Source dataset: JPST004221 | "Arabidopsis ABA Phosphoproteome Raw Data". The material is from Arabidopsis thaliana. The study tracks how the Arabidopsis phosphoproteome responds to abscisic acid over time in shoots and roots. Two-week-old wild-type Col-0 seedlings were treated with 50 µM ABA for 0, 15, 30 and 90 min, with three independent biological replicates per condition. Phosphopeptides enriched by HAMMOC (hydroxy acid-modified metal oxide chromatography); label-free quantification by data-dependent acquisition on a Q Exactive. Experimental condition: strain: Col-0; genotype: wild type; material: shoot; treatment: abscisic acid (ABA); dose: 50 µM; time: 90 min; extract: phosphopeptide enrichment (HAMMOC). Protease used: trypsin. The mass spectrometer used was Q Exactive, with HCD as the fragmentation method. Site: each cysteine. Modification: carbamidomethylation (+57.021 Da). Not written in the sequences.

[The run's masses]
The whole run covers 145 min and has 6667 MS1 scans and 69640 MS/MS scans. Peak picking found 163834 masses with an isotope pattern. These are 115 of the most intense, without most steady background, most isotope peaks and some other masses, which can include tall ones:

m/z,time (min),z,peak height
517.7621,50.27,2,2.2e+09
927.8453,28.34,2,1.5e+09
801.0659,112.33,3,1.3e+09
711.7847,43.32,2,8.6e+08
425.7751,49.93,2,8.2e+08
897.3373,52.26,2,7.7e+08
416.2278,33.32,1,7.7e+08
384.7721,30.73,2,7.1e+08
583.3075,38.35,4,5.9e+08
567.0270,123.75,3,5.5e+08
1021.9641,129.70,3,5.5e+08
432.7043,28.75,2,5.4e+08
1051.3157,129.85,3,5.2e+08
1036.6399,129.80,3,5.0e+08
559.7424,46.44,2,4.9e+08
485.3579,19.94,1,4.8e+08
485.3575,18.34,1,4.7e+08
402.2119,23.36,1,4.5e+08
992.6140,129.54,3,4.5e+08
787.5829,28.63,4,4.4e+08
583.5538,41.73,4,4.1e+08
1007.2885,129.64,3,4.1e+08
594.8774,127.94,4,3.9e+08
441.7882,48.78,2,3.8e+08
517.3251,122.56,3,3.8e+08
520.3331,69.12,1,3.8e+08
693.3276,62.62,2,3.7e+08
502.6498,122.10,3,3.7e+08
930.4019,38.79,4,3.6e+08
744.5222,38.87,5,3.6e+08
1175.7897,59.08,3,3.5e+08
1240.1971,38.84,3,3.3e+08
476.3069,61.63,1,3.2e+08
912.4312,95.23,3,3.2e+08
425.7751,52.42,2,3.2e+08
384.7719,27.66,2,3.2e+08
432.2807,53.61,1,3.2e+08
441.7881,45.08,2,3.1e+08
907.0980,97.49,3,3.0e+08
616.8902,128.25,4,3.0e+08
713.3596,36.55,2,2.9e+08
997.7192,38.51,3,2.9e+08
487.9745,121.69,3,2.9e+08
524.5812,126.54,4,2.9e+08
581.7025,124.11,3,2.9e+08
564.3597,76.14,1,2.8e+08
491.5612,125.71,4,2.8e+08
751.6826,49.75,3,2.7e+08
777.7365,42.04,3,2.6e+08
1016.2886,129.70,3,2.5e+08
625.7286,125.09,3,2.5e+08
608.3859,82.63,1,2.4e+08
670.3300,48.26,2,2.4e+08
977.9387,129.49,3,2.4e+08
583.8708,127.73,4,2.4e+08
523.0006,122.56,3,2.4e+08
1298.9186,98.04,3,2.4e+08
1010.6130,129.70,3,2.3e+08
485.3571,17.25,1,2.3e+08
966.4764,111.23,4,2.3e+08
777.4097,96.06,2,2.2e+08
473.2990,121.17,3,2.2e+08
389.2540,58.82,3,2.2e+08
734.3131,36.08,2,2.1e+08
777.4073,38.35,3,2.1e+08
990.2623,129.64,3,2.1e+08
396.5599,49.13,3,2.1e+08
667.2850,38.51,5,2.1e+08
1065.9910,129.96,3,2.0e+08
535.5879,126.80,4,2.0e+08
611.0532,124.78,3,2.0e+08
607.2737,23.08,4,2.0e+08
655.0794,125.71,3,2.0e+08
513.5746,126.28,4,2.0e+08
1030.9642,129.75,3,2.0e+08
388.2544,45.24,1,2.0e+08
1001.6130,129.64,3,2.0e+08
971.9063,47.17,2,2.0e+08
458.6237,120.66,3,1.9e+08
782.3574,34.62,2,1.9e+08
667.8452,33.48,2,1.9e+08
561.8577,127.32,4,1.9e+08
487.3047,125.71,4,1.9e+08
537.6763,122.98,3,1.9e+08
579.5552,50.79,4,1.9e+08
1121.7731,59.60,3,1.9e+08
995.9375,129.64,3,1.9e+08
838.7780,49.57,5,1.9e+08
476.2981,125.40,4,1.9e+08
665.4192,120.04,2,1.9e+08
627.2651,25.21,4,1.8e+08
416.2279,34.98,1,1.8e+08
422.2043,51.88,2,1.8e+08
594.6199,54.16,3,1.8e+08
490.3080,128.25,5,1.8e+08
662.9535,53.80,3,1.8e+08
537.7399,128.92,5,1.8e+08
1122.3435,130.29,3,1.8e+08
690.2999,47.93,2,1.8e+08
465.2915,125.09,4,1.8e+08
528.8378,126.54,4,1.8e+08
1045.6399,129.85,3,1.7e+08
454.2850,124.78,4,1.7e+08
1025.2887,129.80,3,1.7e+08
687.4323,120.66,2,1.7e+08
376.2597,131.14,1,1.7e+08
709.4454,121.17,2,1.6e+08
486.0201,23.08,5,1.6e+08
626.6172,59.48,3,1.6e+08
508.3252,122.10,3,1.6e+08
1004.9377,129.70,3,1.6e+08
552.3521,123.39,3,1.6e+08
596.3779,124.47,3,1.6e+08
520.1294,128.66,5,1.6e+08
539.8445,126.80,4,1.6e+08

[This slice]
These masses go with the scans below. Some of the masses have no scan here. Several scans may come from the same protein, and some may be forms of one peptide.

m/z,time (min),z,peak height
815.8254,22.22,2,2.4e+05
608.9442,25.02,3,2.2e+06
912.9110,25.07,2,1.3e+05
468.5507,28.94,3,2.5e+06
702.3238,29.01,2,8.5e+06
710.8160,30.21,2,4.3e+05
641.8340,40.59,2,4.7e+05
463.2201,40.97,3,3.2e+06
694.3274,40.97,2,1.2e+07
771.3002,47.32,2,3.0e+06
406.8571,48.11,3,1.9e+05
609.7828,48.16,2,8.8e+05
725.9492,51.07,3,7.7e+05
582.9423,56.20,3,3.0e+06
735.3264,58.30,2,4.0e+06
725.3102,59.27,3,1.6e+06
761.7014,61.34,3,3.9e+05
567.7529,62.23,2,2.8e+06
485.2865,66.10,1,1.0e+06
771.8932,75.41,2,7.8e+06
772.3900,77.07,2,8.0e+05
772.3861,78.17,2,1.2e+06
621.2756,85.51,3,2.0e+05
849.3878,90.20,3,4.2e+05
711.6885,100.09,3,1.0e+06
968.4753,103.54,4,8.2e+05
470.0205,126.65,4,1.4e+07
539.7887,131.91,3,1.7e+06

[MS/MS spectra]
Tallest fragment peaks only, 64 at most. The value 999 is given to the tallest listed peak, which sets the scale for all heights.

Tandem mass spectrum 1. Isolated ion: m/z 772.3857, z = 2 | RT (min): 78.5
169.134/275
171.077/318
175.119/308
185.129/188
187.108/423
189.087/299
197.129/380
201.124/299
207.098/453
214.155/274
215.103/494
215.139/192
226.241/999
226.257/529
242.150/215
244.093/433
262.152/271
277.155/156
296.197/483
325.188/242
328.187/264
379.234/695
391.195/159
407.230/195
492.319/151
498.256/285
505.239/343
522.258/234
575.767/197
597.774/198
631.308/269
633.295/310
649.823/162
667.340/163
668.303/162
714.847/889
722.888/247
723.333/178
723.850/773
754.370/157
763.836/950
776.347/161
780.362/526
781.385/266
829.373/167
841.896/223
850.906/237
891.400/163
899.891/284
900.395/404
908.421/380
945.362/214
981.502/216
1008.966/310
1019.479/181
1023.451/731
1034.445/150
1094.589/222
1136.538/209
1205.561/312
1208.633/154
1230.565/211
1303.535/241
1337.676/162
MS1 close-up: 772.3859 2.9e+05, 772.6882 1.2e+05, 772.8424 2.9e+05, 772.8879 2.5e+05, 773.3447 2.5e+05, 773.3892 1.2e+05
Candidates, best first:
1) LSLPVQNNN[+0.9840]INEST	less likely
2) LSLPVQNN[+0.9840]NINEST	less likely
3) LSLPVQN[+0.9840]NNINEST	less likely
Ions assigned, taking the likeliest candidate:
189.087,y2-H2O
201.124,b2
207.098,y2
296.197,b3-H2O
492.319,b5-H2O
981.502,b9
1034.445,y9
1094.589,b10
1208.633,b11
1230.565,y11
1337.676,b12

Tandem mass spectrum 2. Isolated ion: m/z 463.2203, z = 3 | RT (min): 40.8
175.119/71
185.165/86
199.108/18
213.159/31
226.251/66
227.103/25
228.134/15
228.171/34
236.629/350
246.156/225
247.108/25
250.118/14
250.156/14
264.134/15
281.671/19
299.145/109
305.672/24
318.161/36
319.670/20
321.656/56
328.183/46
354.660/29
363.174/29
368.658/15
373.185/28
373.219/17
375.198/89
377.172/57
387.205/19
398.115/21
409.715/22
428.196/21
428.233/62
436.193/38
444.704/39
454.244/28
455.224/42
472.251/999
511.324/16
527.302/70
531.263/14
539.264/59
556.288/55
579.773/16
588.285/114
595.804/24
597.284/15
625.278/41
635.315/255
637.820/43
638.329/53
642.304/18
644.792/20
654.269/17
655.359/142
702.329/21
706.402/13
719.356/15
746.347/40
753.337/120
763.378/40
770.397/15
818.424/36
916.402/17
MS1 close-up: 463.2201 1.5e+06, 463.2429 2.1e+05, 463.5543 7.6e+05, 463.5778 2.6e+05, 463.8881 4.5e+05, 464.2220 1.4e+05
Candidates, best first:
1) VKS[+79.9663]MVQYPEAR	almost certain
Ions assigned:
175.119,y1
199.108,int. PE-CO
227.103,int. PE
228.134,int. VQ
228.171,b2
236.629,y4++
246.156,y2
318.161,y5++
328.183,b6-H3PO4++
368.658,b6-NH3++
373.185,y6-H2O++
375.198,y3
377.172,b6++
398.115,int. S[+79.9663]MV
409.715,b7-H3PO4++
428.233,b4-H3PO4
454.244,y4-H2O
455.224,y4-NH3
472.251,y4
527.302,b5-H3PO4
595.804,y10-H3PO4++
597.284,a5
625.278,b5
635.315,y5
644.792,y10++
655.359,b6-H3PO4
746.347,y6-NH3
753.337,b6
763.378,y6
818.424,b7-H3PO4
916.402,b7

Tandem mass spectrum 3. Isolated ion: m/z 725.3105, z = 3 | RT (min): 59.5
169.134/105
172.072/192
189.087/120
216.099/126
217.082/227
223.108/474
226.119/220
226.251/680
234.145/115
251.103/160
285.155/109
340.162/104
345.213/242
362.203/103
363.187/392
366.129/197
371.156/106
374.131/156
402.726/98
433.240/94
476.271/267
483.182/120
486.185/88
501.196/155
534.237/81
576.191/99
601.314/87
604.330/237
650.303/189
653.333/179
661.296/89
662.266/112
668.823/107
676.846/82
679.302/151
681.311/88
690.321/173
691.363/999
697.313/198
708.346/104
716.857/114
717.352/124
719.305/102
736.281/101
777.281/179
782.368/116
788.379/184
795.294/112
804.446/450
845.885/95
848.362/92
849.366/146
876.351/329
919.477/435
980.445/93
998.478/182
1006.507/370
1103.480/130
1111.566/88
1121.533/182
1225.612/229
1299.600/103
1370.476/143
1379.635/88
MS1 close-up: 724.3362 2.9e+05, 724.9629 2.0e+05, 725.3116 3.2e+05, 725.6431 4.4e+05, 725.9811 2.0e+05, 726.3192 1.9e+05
Candidates, best first:
1) SENTS[+79.9663]PVSGNDSDLSQLSEK	highly likely
2) SENT[+79.9663]SPVSGNDSDLSQLSEK	less likely
Ions assigned, taking the likeliest candidate:
172.072,int. GN
189.087,a2
216.099,int. NT
217.082,b2
363.187,y3
374.131,int. SGND
402.726,y7++
476.271,y4
501.196,b5-H3PO4
604.330,y5
681.311,y13-H2O++
690.321,y13++
691.363,y6
697.313,b7-H3PO4
719.305,precursor-H2O+++
777.281,b7-H2O
788.379,y15++
795.294,b7
804.446,y7
919.477,y8
1006.507,y9
1121.533,y10
1370.476,b13
1379.635,y13

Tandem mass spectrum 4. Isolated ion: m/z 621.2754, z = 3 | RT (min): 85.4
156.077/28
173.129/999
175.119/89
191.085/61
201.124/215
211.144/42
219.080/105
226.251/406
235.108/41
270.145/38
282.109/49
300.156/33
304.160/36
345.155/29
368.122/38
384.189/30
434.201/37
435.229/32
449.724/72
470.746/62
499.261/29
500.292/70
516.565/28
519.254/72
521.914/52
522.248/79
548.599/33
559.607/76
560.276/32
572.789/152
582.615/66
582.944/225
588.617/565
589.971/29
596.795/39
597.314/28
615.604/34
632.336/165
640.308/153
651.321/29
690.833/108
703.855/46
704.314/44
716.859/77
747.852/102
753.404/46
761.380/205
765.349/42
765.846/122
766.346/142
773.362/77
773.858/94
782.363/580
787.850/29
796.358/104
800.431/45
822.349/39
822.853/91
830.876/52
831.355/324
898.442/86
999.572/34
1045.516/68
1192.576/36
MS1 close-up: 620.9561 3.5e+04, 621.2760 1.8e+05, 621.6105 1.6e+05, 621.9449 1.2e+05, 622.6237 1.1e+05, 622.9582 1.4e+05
Candidates, best first:
1) SIS[+79.9663]NTSFFHEISQER	almost certain
Ions assigned:
173.129,a2
175.119,y1
201.124,b2
235.108,int. SF
270.145,b3-H3PO4
304.160,y2
368.122,b3
384.189,b4-H3PO4
449.724,y7++
519.254,y4
588.617,precursor-H3PO4+++
596.795,y9++
615.604,precursor-NH3+++
632.336,y5
640.308,y10++
690.833,y11++
747.852,y12++
761.380,y6
782.363,y13-H3PO4++
822.349,y13-H2O++
831.355,y13++
898.442,y7
1045.516,y8
1192.576,y9

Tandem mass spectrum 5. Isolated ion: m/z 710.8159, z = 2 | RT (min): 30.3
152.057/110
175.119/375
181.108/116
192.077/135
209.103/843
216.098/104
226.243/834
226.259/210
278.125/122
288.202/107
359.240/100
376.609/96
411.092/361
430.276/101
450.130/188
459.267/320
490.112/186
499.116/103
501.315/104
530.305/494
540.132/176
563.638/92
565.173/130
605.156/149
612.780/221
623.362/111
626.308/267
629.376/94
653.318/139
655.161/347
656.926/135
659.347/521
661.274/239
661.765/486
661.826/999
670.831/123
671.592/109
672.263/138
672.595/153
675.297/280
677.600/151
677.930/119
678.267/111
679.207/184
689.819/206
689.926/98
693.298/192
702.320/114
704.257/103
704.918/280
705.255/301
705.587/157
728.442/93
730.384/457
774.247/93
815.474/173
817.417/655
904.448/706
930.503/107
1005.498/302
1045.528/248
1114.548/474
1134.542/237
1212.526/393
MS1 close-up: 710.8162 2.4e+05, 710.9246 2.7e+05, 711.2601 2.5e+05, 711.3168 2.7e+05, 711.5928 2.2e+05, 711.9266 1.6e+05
Candidates, best first:
1) AHS[+79.9663]DDSVQAAAIR	almost certain
Ions assigned:
175.119,y1
181.108,a2
209.103,b2
278.125,b3-H3PO4
288.202,y2
359.240,y3
430.276,y4
501.315,y5
626.308,y12-H3PO4++
629.376,y6
661.826,precursor-H3PO4++
675.297,y12++
728.442,y7
774.247,b7-H2O
815.474,y8
930.503,y9
1045.528,y10
1114.548,y11-H3PO4
1212.526,y11

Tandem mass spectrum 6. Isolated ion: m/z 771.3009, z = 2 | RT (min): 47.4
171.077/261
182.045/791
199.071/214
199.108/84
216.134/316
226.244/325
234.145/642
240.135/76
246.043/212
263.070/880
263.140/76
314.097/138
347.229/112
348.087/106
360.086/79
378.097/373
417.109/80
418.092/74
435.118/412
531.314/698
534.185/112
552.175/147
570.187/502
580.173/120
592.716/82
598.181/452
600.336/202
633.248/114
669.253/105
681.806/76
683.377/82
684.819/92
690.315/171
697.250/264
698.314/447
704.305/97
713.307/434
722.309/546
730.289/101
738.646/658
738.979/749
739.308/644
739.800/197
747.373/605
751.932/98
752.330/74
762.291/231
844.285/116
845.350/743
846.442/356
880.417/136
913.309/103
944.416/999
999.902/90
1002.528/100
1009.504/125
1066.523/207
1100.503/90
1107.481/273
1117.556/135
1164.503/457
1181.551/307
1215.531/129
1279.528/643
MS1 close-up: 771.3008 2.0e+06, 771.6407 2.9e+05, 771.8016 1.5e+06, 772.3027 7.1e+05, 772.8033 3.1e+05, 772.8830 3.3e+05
Candidates, best first:
1) DM[+15.9949]DGYVM[+15.9949]S[+79.9663]PSLSK	almost certain
Ions assigned:
199.071,b2-CH4SO
216.134,y2-H2O
234.145,y2
263.070,b2
263.140,int. YV
314.097,b3-CH4SO
347.229,y3
360.086,b3-H2O
378.097,b3
417.109,b4-H2O
435.118,b4
531.314,y5
534.185,b5-CH4SO
570.187,a5
580.173,b5-H2O
598.181,b5
600.336,y6-H3PO4
633.248,b6-CH4SO
669.253,a6
697.250,b6
698.314,y6
722.309,precursor-H3PO4++
747.373,y7-H3PO4
762.291,precursor-H2O++
844.285,b7
845.350,y7
846.442,y8-H3PO4
880.417,y8-CH4SO
913.309,b8-H3PO4
944.416,y8
1009.504,y9-H3PO4
1066.523,y10-H3PO4
1100.503,y10-CH4SO
1107.481,y9
1164.503,y10
1181.551,y11-H3PO4
1215.531,y11-CH4SO
1279.528,y11

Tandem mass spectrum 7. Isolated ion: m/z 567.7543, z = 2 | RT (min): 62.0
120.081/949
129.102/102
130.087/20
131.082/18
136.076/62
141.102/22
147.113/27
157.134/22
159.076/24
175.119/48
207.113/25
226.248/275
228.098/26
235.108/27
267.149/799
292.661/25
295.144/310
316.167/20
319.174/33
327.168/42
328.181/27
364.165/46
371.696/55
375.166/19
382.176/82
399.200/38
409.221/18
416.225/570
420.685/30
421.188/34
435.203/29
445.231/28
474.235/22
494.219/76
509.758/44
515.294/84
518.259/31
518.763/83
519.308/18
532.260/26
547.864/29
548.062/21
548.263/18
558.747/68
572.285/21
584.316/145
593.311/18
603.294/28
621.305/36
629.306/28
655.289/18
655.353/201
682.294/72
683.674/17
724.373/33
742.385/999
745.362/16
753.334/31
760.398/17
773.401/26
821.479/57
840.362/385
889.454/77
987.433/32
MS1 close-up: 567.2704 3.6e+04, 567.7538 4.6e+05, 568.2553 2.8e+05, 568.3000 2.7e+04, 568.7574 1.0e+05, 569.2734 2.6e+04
Candidates, best first:
1) FFSAS[+79.9663]VPGSR	almost certain
Ions assigned:
120.081,immonium F
131.082,int. SA-CO
159.076,int. SA
175.119,y1
207.113,int. FS-CO
235.108,int. FS
267.149,a2
292.661,y6-H3PO4++
295.144,b2
319.174,y3
328.181,y7-H3PO4++
364.165,b3-H2O
371.696,y8-H3PO4++
382.176,b3
399.200,y4-NH3
416.225,y4
420.685,y8++
435.203,b4-H2O
445.231,y9-H3PO4++
494.219,y9++
515.294,y5
518.763,precursor-H3PO4++
558.747,precursor-H2O++
584.316,y6-H3PO4
621.305,b6-H3PO4
655.353,y7-H3PO4
682.294,y6
742.385,y8-H3PO4
753.334,y7
840.362,y8
889.454,y9-H3PO4
987.433,y9

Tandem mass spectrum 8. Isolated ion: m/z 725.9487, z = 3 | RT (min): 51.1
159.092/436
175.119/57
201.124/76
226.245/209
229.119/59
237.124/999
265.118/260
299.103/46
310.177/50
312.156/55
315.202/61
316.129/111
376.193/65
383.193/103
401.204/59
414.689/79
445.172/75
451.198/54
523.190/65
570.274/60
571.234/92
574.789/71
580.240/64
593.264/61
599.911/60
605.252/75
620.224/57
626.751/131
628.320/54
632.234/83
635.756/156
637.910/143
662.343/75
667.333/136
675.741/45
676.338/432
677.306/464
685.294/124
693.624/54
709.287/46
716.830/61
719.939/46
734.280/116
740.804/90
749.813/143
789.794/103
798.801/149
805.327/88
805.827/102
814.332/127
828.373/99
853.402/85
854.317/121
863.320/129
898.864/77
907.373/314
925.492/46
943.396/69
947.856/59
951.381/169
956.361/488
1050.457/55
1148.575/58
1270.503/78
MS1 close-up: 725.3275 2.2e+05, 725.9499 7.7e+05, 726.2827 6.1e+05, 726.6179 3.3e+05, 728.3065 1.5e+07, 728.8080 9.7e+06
Candidates, best first:
1) TYWEEVES[+79.9663]EDGSNGHNSR	almost certain
Ions assigned:
159.092,immonium W
175.119,y1
201.124,int. EV-CO
229.119,int. EV
237.124,a2
265.118,b2
316.129,int. WE
376.193,y3
414.689,y8++
445.172,int. WEE
451.198,b3
570.274,y5
571.234,y11-H3PO4++
580.240,b4
620.224,y11++
635.756,y12-H3PO4++
637.910,y16+++
675.741,y12-H2O++
685.294,y13-H3PO4++
709.287,b5
719.939,precursor-H2O+++
734.280,y13++
749.813,y14-H3PO4++
789.794,y14-H2O++
798.801,y14++
814.332,y15-H3PO4++
828.373,y8
854.317,y15-H2O++
863.320,y15++
907.373,y16-H3PO4++
943.396,y9
947.856,y16-NH3++
956.361,y16++
1270.503,y12-H3PO4

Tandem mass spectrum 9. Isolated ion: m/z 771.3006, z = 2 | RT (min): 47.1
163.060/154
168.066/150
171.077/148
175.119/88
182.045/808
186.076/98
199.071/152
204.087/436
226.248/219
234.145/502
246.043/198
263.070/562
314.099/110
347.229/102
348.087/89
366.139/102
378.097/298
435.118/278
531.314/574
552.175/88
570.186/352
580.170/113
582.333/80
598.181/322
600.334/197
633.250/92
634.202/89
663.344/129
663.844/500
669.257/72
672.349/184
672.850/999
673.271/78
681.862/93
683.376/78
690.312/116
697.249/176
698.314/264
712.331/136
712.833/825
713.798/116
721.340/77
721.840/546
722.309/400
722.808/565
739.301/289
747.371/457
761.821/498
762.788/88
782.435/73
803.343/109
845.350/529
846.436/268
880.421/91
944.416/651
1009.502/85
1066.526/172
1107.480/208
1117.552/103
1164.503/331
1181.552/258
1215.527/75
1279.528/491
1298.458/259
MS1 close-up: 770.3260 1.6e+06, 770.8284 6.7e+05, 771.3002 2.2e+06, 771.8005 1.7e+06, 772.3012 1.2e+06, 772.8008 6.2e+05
Same precursor as scan 6 and at about the same time. The peaks in common include that scan's y3, y5, y6, y7, y8, y9, y10 and y11.
Candidates, best first:
1) DM[+15.9949]DGYVM[+15.9949]S[+79.9663]PSLSK	almost certain
Ions assigned:
199.071,b2-CH4SO
234.145,y2
263.070,b2
314.099,b3-CH4SO
347.229,y3
378.097,b3
435.118,b4
531.314,y5
570.186,a5
580.170,b5-H2O
598.181,b5
600.334,y6-H3PO4
633.250,b6-CH4SO
669.257,a6
697.249,b6
698.314,y6
722.309,precursor-H3PO4++
722.808,precursor-H3PO4++ isotope
739.301,precursor-CH4SO++
747.371,y7-H3PO4
762.788,precursor-NH3++
845.350,y7
846.436,y8-H3PO4
880.421,y8-CH4SO
944.416,y8
1009.502,y9-H3PO4
1066.526,y10-H3PO4
1107.480,y9
1164.503,y10
1181.552,y11-H3PO4
1215.527,y11-CH4SO
1279.528,y11

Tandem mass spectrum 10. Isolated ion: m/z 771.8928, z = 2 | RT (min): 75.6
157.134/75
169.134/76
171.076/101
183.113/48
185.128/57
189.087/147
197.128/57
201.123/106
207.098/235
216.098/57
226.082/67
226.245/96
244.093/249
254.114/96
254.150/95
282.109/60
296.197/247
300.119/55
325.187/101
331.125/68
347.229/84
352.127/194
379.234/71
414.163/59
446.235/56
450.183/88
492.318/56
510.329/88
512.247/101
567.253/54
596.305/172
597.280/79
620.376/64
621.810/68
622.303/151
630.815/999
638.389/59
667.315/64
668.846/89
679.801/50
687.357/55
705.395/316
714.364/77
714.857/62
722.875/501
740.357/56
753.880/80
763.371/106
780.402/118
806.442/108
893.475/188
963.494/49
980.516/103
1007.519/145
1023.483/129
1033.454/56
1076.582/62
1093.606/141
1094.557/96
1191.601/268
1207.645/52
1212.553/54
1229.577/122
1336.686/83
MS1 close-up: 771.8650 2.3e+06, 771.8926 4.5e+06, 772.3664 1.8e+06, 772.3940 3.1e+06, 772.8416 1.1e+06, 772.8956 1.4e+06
Candidates, best first:
1) LSLPVQNNNINEST	almost certain
Ions assigned:
183.113,b2-H2O
189.087,y2-H2O
201.123,b2
207.098,y2
296.197,b3-H2O
325.187,int. PVQ
331.125,int. NES
450.183,y4
492.318,b5-H2O
510.329,b5
620.376,b6-H2O
638.389,b6
667.315,int. PVQNNN
763.371,precursor-NH3++
963.494,b9-NH3
980.516,b9
1033.454,y9
1076.582,b10-NH3
1093.606,b10
1207.645,b11
1212.553,y11-NH3
1229.577,y11
1336.686,b12

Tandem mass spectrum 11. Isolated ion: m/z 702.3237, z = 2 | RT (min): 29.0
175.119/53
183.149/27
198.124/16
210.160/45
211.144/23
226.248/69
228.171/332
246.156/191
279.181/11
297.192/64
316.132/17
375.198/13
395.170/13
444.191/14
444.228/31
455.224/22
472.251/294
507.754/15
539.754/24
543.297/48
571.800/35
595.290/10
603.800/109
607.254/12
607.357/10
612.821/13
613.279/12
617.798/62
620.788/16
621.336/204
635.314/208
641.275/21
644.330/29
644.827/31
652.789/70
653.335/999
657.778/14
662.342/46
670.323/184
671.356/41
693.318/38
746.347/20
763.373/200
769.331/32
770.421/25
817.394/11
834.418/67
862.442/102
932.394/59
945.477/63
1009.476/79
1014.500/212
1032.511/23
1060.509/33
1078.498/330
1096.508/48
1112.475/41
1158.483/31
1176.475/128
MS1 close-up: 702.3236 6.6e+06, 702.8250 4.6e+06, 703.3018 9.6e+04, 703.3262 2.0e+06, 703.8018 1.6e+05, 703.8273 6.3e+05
Relative to scan 2, this peptide measures about 15.99 Da heavier. Recurring here: scan 2's b2, y1, y2, y3, y4, y5 and y6. Shifted by that mass, divided by the ion's charge: that scan's b5 to 641.275, b6 to 769.331, b7 to 932.394, y10++ to 652.789.
Candidates, best first:
1) VKS[+79.9663]M[+15.9949]VQYPEAR	almost certain
Ions assigned:
175.119,y1
210.160,b2-H2O
211.144,b2-NH3
228.171,b2
246.156,y2
297.192,b3-H3PO4
375.198,y3
395.170,b3
444.228,b4-H3PO4
455.224,y4-NH3
472.251,y4
539.754,y9-H3PO4++
543.297,b5-H3PO4
603.800,y10-H3PO4++
613.279,a5
620.788,y10-CH4SO++
635.314,y5
641.275,b5
652.789,y10++
653.335,precursor-H3PO4++
670.323,precursor-CH4SO++
671.356,b6-H3PO4
693.318,precursor-H2O++
746.347,y6-NH3
763.373,y6
769.331,b6
834.418,b7-H3PO4
862.442,y7
932.394,b7
945.477,y8-CH4SO
1009.476,y8
1060.509,b9-H3PO4
1078.498,y9-H3PO4
1112.475,y9-CH4SO
1158.483,b9
1176.475,y9

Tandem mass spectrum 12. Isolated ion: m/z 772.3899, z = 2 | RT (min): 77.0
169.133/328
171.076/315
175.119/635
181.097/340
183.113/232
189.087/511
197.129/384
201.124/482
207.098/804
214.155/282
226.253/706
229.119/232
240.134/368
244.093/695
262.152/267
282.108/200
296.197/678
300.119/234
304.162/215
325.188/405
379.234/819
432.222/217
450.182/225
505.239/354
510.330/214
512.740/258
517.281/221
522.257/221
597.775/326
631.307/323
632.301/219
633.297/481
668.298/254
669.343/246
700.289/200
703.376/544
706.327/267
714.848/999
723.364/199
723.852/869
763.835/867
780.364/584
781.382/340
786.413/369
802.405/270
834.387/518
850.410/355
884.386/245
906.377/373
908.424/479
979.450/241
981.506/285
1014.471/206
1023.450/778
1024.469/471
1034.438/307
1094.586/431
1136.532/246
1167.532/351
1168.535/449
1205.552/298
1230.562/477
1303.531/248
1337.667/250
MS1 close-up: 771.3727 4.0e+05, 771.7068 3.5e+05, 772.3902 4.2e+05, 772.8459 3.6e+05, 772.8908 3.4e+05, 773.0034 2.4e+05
Candidates, best first:
1) LSLPVQNNN[+0.9840]INEST	less likely
2) LSLPVQNN[+0.9840]NINEST	less likely
3) LSLPVQN[+0.9840]NNINEST	less likely
Ions assigned, taking the likeliest candidate:
183.113,b2-H2O
189.087,y2-H2O
201.124,b2
207.098,y2
296.197,b3-H2O
325.188,int. PVQ
450.182,y4
510.330,b5
668.298,int. PVQNNN[+0.9840]
906.377,y8
981.506,b9
1034.438,y9
1094.586,b10
1230.562,y11
1337.667,b12

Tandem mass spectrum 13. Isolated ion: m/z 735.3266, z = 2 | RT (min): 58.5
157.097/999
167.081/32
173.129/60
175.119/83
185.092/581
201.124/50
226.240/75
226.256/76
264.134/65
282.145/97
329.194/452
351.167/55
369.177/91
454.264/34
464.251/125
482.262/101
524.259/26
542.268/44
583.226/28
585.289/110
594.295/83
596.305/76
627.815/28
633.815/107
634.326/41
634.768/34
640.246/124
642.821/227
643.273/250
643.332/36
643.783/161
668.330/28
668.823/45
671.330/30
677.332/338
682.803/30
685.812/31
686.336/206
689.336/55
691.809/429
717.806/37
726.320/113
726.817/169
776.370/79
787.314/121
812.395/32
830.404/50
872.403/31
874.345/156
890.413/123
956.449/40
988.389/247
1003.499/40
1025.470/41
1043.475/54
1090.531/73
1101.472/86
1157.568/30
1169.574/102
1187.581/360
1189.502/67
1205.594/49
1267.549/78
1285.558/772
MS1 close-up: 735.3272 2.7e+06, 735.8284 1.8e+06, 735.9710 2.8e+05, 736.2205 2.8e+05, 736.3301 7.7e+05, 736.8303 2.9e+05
Candidates, best first:
1) SPPSLNSFGSS[+79.9663]PGR	highly likely
2) SPPSLNSFGS[+79.9663]SPGR	less likely
Ions assigned, taking the likeliest candidate:
157.097,a2
167.081,b2-H2O
173.129,int. SL-CO
175.119,y1
185.092,b2
201.124,int. SL
264.134,b3-H2O
282.145,b3
329.194,y3
351.167,b4-H2O
369.177,b4
454.264,a5
464.251,b5-H2O
482.262,b5
542.268,y6-H3PO4
583.226,y5
594.295,y12-H3PO4++
596.305,b6
634.768,y12-NH3++
640.246,y6
642.821,y13-H3PO4++
682.803,y13-H2O++
686.336,precursor-H3PO4++
689.336,y7-H3PO4
691.809,y13++
726.320,precursor-H2O++
726.817,precursor-NH3++
776.370,y8-H3PO4
787.314,y7
812.395,b8-H2O
830.404,b8
874.345,y8
890.413,y9-H3PO4
956.449,b10-H2O
988.389,y9
1003.499,y10-H3PO4
1043.475,b11-H3PO4
1090.531,y11-H3PO4
1101.472,y10
1187.581,y12-H3PO4
1267.549,y12-H2O
1285.558,y12

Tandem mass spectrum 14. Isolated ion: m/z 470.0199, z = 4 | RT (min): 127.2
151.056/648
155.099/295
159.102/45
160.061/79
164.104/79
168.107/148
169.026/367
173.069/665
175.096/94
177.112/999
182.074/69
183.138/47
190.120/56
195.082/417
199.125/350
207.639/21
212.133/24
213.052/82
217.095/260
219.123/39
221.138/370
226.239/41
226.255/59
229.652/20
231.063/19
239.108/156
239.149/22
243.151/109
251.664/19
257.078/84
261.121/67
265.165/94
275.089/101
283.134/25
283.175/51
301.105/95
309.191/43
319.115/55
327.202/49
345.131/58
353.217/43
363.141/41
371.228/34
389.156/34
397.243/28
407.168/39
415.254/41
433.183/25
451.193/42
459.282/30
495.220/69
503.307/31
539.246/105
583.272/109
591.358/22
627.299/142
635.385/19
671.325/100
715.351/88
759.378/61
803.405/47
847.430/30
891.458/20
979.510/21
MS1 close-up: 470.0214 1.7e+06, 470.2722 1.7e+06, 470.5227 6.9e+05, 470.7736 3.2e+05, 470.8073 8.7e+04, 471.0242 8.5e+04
Candidates, best first: unknown

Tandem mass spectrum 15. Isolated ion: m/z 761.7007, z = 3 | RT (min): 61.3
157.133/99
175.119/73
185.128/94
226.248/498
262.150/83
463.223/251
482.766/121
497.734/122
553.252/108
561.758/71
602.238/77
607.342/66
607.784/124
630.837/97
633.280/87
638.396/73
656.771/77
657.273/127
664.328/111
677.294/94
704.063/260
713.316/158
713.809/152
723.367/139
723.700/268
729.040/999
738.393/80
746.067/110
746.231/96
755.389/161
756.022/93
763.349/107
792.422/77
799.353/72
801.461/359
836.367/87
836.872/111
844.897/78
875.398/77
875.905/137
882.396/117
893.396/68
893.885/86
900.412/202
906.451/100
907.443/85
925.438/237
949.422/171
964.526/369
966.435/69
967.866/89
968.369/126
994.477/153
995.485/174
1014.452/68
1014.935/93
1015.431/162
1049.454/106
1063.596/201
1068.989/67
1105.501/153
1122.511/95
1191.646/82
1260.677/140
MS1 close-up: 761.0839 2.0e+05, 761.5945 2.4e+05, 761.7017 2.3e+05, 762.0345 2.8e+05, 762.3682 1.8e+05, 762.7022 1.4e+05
Candidates, best first:
1) SAIRPLYYVQS[+79.9663]PSNHDVEK	highly likely
Ions assigned:
157.133,int. AI-CO
185.128,int. AI
463.223,y8++
482.766,b8++
497.734,y9-H3PO4++
561.758,y10-H3PO4++
602.238,y10-NH3++
630.837,b11-H3PO4++
638.396,b6
729.040,precursor-H3PO4+++
756.022,precursor-NH3+++
763.349,b13-NH3++
801.461,b7
925.438,y8
964.526,b8
1063.596,b9
1068.989,b18++
1122.511,y10-H3PO4
1191.646,b10
1260.677,b11-H3PO4

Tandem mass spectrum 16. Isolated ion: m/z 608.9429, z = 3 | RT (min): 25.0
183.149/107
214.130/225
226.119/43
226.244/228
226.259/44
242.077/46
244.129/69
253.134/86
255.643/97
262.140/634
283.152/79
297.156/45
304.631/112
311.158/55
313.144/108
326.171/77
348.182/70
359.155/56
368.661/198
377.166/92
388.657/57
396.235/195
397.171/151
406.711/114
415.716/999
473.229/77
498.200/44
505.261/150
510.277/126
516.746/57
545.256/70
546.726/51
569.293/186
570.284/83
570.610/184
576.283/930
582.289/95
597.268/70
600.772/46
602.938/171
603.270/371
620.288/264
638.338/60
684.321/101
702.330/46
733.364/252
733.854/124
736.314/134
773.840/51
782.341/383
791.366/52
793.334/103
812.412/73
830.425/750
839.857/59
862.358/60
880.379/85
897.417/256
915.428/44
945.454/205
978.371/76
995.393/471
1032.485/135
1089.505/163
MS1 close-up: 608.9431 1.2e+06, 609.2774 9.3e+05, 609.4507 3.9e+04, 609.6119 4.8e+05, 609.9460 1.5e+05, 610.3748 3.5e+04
Candidates, best first:
1) RGS[+79.9663]INQGSDPIDKDDK	almost certain
Ions assigned:
214.130,b2
244.129,y2-H2O
253.134,y4++
255.643,b5-H3PO4++
262.140,y2
283.152,b3-H3PO4
304.631,b5++
326.171,int. DPI
348.182,b7-H3PO4++
359.155,y3-H2O
368.661,b6++
377.166,y3
388.657,b7-NH3++
396.235,b4-H3PO4
397.171,b7++
406.711,y7-H2O++
415.716,y7++
473.229,y8++
498.200,b9++
505.261,y4
510.277,b5-H3PO4
516.746,y9++
545.256,y10++
546.726,b10++
569.293,int. PIDKD
576.283,precursor-H3PO4+++
600.772,y11-NH3++
602.938,precursor-H2O+++
603.270,b11++
620.288,y5
638.338,b6-H3PO4
684.321,int. PIDKDD
736.314,b6
782.341,b14++
793.334,b7
812.412,y7-H2O
830.425,y7
839.857,b15++
862.358,b8-H2O
897.417,b9-H3PO4
945.454,y8
978.371,b9-NH3
995.393,b9
1032.485,y9
1089.505,y10

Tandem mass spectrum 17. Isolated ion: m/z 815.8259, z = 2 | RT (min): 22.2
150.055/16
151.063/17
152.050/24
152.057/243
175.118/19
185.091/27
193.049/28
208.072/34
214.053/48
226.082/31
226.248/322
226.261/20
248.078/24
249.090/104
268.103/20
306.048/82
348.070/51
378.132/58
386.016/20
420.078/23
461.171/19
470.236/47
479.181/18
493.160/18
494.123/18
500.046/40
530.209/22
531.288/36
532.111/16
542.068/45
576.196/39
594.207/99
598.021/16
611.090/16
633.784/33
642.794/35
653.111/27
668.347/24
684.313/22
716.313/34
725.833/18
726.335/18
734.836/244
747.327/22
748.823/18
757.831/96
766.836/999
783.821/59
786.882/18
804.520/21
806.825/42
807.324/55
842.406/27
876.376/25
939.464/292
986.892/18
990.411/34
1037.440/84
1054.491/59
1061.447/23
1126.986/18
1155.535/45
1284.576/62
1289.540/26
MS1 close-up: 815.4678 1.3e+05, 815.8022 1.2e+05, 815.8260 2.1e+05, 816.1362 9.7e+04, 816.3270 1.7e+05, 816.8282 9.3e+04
Candidates, best first:
1) TM[+15.9949]ETDPSSHSSLS[+79.9663]R	about even
2) TM[+15.9949]ETDPSSHSS[+79.9663]LSR	less likely
3) TM[+15.9949]ETDPSSHS[+79.9663]SLSR	less likely
Ions assigned, taking the likeliest candidate:
175.118,y1
185.091,b2-CH4SO
249.090,b2
378.132,b3
461.171,b4-H2O
470.236,y9-H3PO4++
479.181,b4
493.160,int. M[+15.9949]ETD
530.209,b5-CH4SO
531.288,y5-H3PO4
576.196,b5-H2O
594.207,b5
642.794,y12-H3PO4++
668.347,y6-H3PO4
716.313,y13-H3PO4++
766.836,precursor-H3PO4++
783.821,precursor-CH4SO++
806.825,precursor-H2O++
807.324,precursor-H2O++ isotope
842.406,y8-H3PO4
939.464,y9-H3PO4
1037.440,y9
1054.491,y10-H3PO4
1155.535,y11-H3PO4
1284.576,y12-H3PO4
1289.540,b12

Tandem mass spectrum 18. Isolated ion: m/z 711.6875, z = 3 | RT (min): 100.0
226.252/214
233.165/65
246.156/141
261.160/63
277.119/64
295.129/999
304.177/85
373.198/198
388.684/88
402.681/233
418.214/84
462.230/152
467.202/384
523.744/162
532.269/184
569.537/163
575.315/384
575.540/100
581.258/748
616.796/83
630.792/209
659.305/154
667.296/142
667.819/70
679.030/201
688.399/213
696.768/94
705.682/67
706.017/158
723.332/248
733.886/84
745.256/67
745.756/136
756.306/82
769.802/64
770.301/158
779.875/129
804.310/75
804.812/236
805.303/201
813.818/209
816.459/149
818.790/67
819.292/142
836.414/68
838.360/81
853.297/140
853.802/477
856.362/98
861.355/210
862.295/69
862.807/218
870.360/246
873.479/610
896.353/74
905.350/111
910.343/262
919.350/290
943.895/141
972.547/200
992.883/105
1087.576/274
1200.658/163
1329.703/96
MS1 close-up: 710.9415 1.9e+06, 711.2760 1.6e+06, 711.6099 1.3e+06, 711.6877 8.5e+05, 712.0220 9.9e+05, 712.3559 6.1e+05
Candidates, best first:
1) RFS[+79.9663]PVHELDVGQILSEAR	almost certain
Ions assigned:
246.156,y2
304.177,b2
373.198,b3-H3PO4
402.681,b6++
418.214,b7-H3PO4++
462.230,y4
467.202,b7++
523.744,b8++
532.269,b9-H3PO4++
575.315,y5
581.258,b9++
630.792,b10++
659.305,b11++
667.296,b5
679.030,precursor-H3PO4+++
688.399,y6
705.682,precursor-H2O+++
706.017,precursor-NH3+++
723.332,b12++
733.886,y13++
779.875,b13++
816.459,y7
836.414,b14++
873.479,y8
972.547,y9
1087.576,y10
1200.658,y11
1329.703,y12

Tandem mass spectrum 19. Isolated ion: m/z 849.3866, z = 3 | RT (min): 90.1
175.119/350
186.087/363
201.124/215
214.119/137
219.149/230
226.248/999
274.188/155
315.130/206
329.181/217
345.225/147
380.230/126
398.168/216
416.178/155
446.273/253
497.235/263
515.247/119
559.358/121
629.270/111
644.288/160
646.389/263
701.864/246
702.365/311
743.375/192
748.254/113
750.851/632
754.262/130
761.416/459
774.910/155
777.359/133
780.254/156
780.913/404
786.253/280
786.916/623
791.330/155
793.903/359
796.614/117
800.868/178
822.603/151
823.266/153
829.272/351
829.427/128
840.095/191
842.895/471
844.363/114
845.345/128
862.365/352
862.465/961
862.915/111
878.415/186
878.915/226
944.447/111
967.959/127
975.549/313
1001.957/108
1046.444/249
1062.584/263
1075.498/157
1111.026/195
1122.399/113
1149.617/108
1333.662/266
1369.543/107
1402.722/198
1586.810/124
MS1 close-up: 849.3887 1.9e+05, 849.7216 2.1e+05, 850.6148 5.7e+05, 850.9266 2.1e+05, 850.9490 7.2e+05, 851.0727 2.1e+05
Candidates, best first:
1) NAETVEM[+15.9949]APSPSS[+79.9663]SSLTDSLTAVR	about even
2) NAETVEM[+15.9949]APSPS[+79.9663]SSSLTDSLTAVR	about even
3) NAETVEM[+15.9949]APSPSSS[+79.9663]SLTDSLTAVR	less likely
Ions assigned, taking the likeliest candidate:
175.119,y1
186.087,b2
201.124,int. TV
274.188,y2
315.130,b3
345.225,y3
398.168,b4-H2O
416.178,b4
446.273,y4
497.235,b5-H2O
515.247,b5
559.358,y5
644.288,b6
646.389,y6
701.864,y14-H3PO4++
702.365,y14-H3PO4++ isotope
750.851,y14++
761.416,y7
791.330,b7
793.903,y16-H3PO4++
829.427,y17-H3PO4++
842.895,y16++
862.365,b8
862.465,y8
878.415,y17++
878.915,y17++ isotope
975.549,y9
1046.444,b10
1062.584,y10
1149.617,y11
1402.722,y14-H3PO4
1586.810,y16-H3PO4

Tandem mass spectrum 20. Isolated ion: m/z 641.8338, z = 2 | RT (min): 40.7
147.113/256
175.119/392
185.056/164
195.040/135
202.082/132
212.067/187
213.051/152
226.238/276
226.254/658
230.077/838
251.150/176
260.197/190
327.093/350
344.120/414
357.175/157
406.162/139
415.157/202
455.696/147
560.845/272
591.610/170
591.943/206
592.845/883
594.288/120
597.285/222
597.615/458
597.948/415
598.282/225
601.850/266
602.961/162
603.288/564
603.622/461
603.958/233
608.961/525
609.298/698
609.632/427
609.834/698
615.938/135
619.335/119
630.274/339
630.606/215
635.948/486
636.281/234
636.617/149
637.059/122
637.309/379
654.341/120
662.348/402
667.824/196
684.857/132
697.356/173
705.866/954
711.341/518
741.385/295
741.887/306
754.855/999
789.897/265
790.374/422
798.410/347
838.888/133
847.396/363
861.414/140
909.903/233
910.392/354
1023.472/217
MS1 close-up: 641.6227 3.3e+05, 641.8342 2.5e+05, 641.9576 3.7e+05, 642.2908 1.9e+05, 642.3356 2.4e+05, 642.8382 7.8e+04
Candidates, best first:
1) S[+79.9663]RTAPAM[+15.9949]VIIK	more likely than not
2) SRT[+79.9663]APAM[+15.9949]VIIK	less likely
Ions assigned, taking the likeliest candidate:
147.113,y1
260.197,y2
357.175,b7-H3PO4++
406.162,b7++
455.696,b8++
592.845,precursor-H3PO4++
609.834,precursor-CH4SO++
910.392,b8
1023.472,b9

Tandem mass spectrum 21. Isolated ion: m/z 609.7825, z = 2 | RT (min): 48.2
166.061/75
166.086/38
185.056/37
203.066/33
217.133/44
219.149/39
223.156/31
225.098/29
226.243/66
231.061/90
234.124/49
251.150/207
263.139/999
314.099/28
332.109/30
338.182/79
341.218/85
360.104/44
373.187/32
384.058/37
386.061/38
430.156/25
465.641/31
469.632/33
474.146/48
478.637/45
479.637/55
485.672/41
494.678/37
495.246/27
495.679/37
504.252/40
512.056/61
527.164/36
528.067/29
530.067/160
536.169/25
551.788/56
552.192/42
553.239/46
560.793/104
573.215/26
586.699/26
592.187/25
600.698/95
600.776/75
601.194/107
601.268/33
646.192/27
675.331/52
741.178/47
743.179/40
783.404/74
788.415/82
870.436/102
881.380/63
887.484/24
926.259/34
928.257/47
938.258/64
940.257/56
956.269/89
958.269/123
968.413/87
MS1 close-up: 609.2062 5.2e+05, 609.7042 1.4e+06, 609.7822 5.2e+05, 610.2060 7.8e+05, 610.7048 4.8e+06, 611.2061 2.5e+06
Candidates, best first:
1) IHSPFES[+79.9663]PPK	highly likely
Ions assigned:
223.156,a2
251.150,b2
338.182,b3
341.218,y3
504.252,y9-H3PO4++
553.239,y9++
560.793,precursor-H3PO4++
600.776,precursor-H2O++
601.268,precursor-NH3++
783.404,y7-H3PO4
870.436,y8-H3PO4
881.380,y7
968.413,y8

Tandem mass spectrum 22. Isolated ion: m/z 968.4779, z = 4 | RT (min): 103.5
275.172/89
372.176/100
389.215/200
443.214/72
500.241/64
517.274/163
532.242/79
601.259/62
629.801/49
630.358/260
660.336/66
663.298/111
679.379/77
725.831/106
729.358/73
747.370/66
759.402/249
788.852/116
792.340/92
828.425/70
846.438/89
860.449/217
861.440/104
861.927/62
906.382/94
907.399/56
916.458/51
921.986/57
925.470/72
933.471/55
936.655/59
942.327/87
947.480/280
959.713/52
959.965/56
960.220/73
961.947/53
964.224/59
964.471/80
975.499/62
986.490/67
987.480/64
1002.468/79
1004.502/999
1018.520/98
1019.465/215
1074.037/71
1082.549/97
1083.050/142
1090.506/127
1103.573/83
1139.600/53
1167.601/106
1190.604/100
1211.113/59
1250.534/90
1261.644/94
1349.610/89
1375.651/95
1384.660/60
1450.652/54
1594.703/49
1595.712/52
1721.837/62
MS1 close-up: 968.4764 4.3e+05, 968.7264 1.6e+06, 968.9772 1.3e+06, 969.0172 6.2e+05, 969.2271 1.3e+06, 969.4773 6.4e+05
Candidates, best first:
1) LEEAGYENIACVTSGLQSVKPGTFESVGSTELQNAGK	almost certain
Ions assigned:
275.172,y3
372.176,b3
389.215,y4
443.214,b4
500.241,b5
517.274,y5
532.242,int. PGTFE
630.358,y6
663.298,b6
759.402,y7
792.340,b7
860.449,y8
906.382,b8
916.458,y18-H2O++
925.470,y18++
947.480,y9
964.224,precursor-NH3++++
964.471,precursor-NH3++++ isotope
986.490,y10-H2O
987.480,y10-NH3
1004.502,y10
1018.520,y20++
1019.465,b9
1074.037,y21-NH3++
1082.549,y21++
1083.050,y21++ isotope
1090.506,b10
1103.573,y11
1167.601,y23++
1190.604,y12
1211.113,y24++
1250.534,b11
1261.644,y25++
1349.610,b12
1375.651,b26-H2O++
1384.660,b26++
1450.652,b13
1594.703,b15
1595.712,b15 isotope
1721.837,y17

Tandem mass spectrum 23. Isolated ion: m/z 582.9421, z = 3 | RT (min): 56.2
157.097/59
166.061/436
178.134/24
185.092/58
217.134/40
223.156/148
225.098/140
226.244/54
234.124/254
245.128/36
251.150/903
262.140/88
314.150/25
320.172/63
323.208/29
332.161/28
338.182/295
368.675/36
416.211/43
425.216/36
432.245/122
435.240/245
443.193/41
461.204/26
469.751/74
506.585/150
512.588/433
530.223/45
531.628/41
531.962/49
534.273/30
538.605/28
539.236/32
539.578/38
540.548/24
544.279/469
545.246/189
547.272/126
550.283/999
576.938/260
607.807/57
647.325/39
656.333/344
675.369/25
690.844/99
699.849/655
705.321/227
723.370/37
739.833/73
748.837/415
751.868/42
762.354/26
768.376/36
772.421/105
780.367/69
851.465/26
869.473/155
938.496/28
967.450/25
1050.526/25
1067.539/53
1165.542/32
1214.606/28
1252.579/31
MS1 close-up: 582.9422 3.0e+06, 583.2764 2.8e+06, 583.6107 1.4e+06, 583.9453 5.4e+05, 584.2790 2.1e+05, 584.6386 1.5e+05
Candidates, best first:
1) IHSPFES[+79.9663]PPKN[+0.9840]GLDK	less likely
Ions assigned:
157.097,int. SP-CO
185.092,int. SP
217.134,int. PF-CO
223.156,a2
225.098,int. HS
245.128,int. PF
251.150,b2
262.140,y2
314.150,int. SPF-H2O
320.172,b3-H2O
323.208,int. PPK
332.161,int. SPF
338.182,b3
432.245,y4
435.240,b4
461.204,int. SPFE
469.751,y9-H3PO4++
534.273,y10-H3PO4++
545.246,y14+++
547.272,y5
550.283,precursor-H3PO4+++
576.938,precursor-H2O+++
607.807,y11-H3PO4++
656.333,y12-H3PO4++
675.369,y6
699.849,y13-H3PO4++
705.321,y12++
739.833,y13-H2O++
748.837,y13++
751.868,b14-H3PO4++
768.376,y14-H3PO4++
772.421,y7
780.367,b7-H3PO4
851.465,y8-H2O
869.473,y8
938.496,y9-H3PO4
1067.539,y10-H3PO4
1214.606,y11-H3PO4

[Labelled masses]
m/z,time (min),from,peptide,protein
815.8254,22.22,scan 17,TM[+15.9949]ETDPSSHSSLS[+79.9663]R (site uncertain),hypothetical protein (A0A7G2F6Y8)
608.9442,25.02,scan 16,RGS[+79.9663]INQGSDPIDKDDK,hypothetical protein (A0A7G2F6Y8)
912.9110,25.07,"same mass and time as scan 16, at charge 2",RGS[+79.9663]INQGSDPIDKDDK,hypothetical protein (A0A7G2F6Y8)
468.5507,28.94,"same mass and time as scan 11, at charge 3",VKS[+79.9663]M[+15.9949]VQYPEAR,CAMTA3 (or a close relative)
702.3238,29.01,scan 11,VKS[+79.9663]M[+15.9949]VQYPEAR,CAMTA3 (or a close relative)
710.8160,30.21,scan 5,AHS[+79.9663]DDSVQAAAIR,CAMTA3
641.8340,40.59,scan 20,S[+79.9663]RTAPAM[+15.9949]VIIK (site uncertain),TPK5
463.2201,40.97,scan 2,VKS[+79.9663]MVQYPEAR,CAMTA3 (or a close relative)
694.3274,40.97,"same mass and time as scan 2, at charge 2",VKS[+79.9663]MVQYPEAR,CAMTA3 (or a close relative)
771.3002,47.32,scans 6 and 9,DM[+15.9949]DGYVM[+15.9949]S[+79.9663]PSLSK,CAMTA3
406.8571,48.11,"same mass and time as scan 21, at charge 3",IHSPFES[+79.9663]PPK,hypothetical protein (A0A7G2F6Y8)
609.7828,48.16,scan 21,IHSPFES[+79.9663]PPK,hypothetical protein (A0A7G2F6Y8)
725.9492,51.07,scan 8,TYWEEVES[+79.9663]EDGSNGHNSR,CAMTA3
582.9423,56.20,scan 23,IHSPFES[+79.9663]PPKN[+0.9840]GLDK (only a guess),"hypothetical protein (A0A7G2F6Y8), if the peptide is right"
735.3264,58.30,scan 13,SPPSLNSFGSS[+79.9663]PGR (site uncertain),hypothetical protein (A0A7G2F6Y8)
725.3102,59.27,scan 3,SENTS[+79.9663]PVSGNDSDLSQLSEK (site uncertain),CAMTA3
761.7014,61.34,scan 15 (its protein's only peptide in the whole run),SAIRPLYYVQS[+79.9663]PSNHDVEK,hypothetical protein (A0A7G2EDH9) (rests on one peptide)
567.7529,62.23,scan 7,FFSAS[+79.9663]VPGSR,hypothetical protein (A0A7G2F6Y8)
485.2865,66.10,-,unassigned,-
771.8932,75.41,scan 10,LSLPVQNNNINEST,CYP37
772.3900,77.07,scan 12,LSLPVQNNN[+0.9840]INEST (site uncertain),CYP37
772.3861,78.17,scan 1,LSLPVQNNN[+0.9840]INEST (site uncertain),CYP37
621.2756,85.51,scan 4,SIS[+79.9663]NTSFFHEISQER,TPK5
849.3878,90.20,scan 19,NAETVEM[+15.9949]APSPSS[+79.9663]SSLTDSLTAVR (site uncertain),CAMTA3
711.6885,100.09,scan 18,RFS[+79.9663]PVHELDVGQILSEAR,CAMTA3
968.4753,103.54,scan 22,LEEAGYENIACVTSGLQSVKPGTFESVGSTELQNAGK,STR9
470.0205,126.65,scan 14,unassigned,-
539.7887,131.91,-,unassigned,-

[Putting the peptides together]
- Scans 2, 3, 5, 6, 8, 9, 11, 18 and 19: 7 peptides of Calmodulin-binding transcription activator 3 (CAMTA3, Q8GSA7). These scans cover residues 6-23, 428-445, 447-459, 583-602, 771-794, 846-858 and 962-972 of its 1032 residues. 1 of the peptides could also come from a close relative.
- Scans 4 and 20: 2 peptides of Two-pore potassium channel 5 (TPK5, Q9S6Z8). These scans cover residues 34-48 and 87-97 of its 408 residues.
- Scans 7, 13, 16, 17 and 21: 5 peptides of hypothetical protein (AT9943_LOCUS18968, A0A7G2F6Y8). These scans cover residues 185-194, 723-752, 819-828 and 950-963 of its 1078 residues. Scan 23 may belong here too.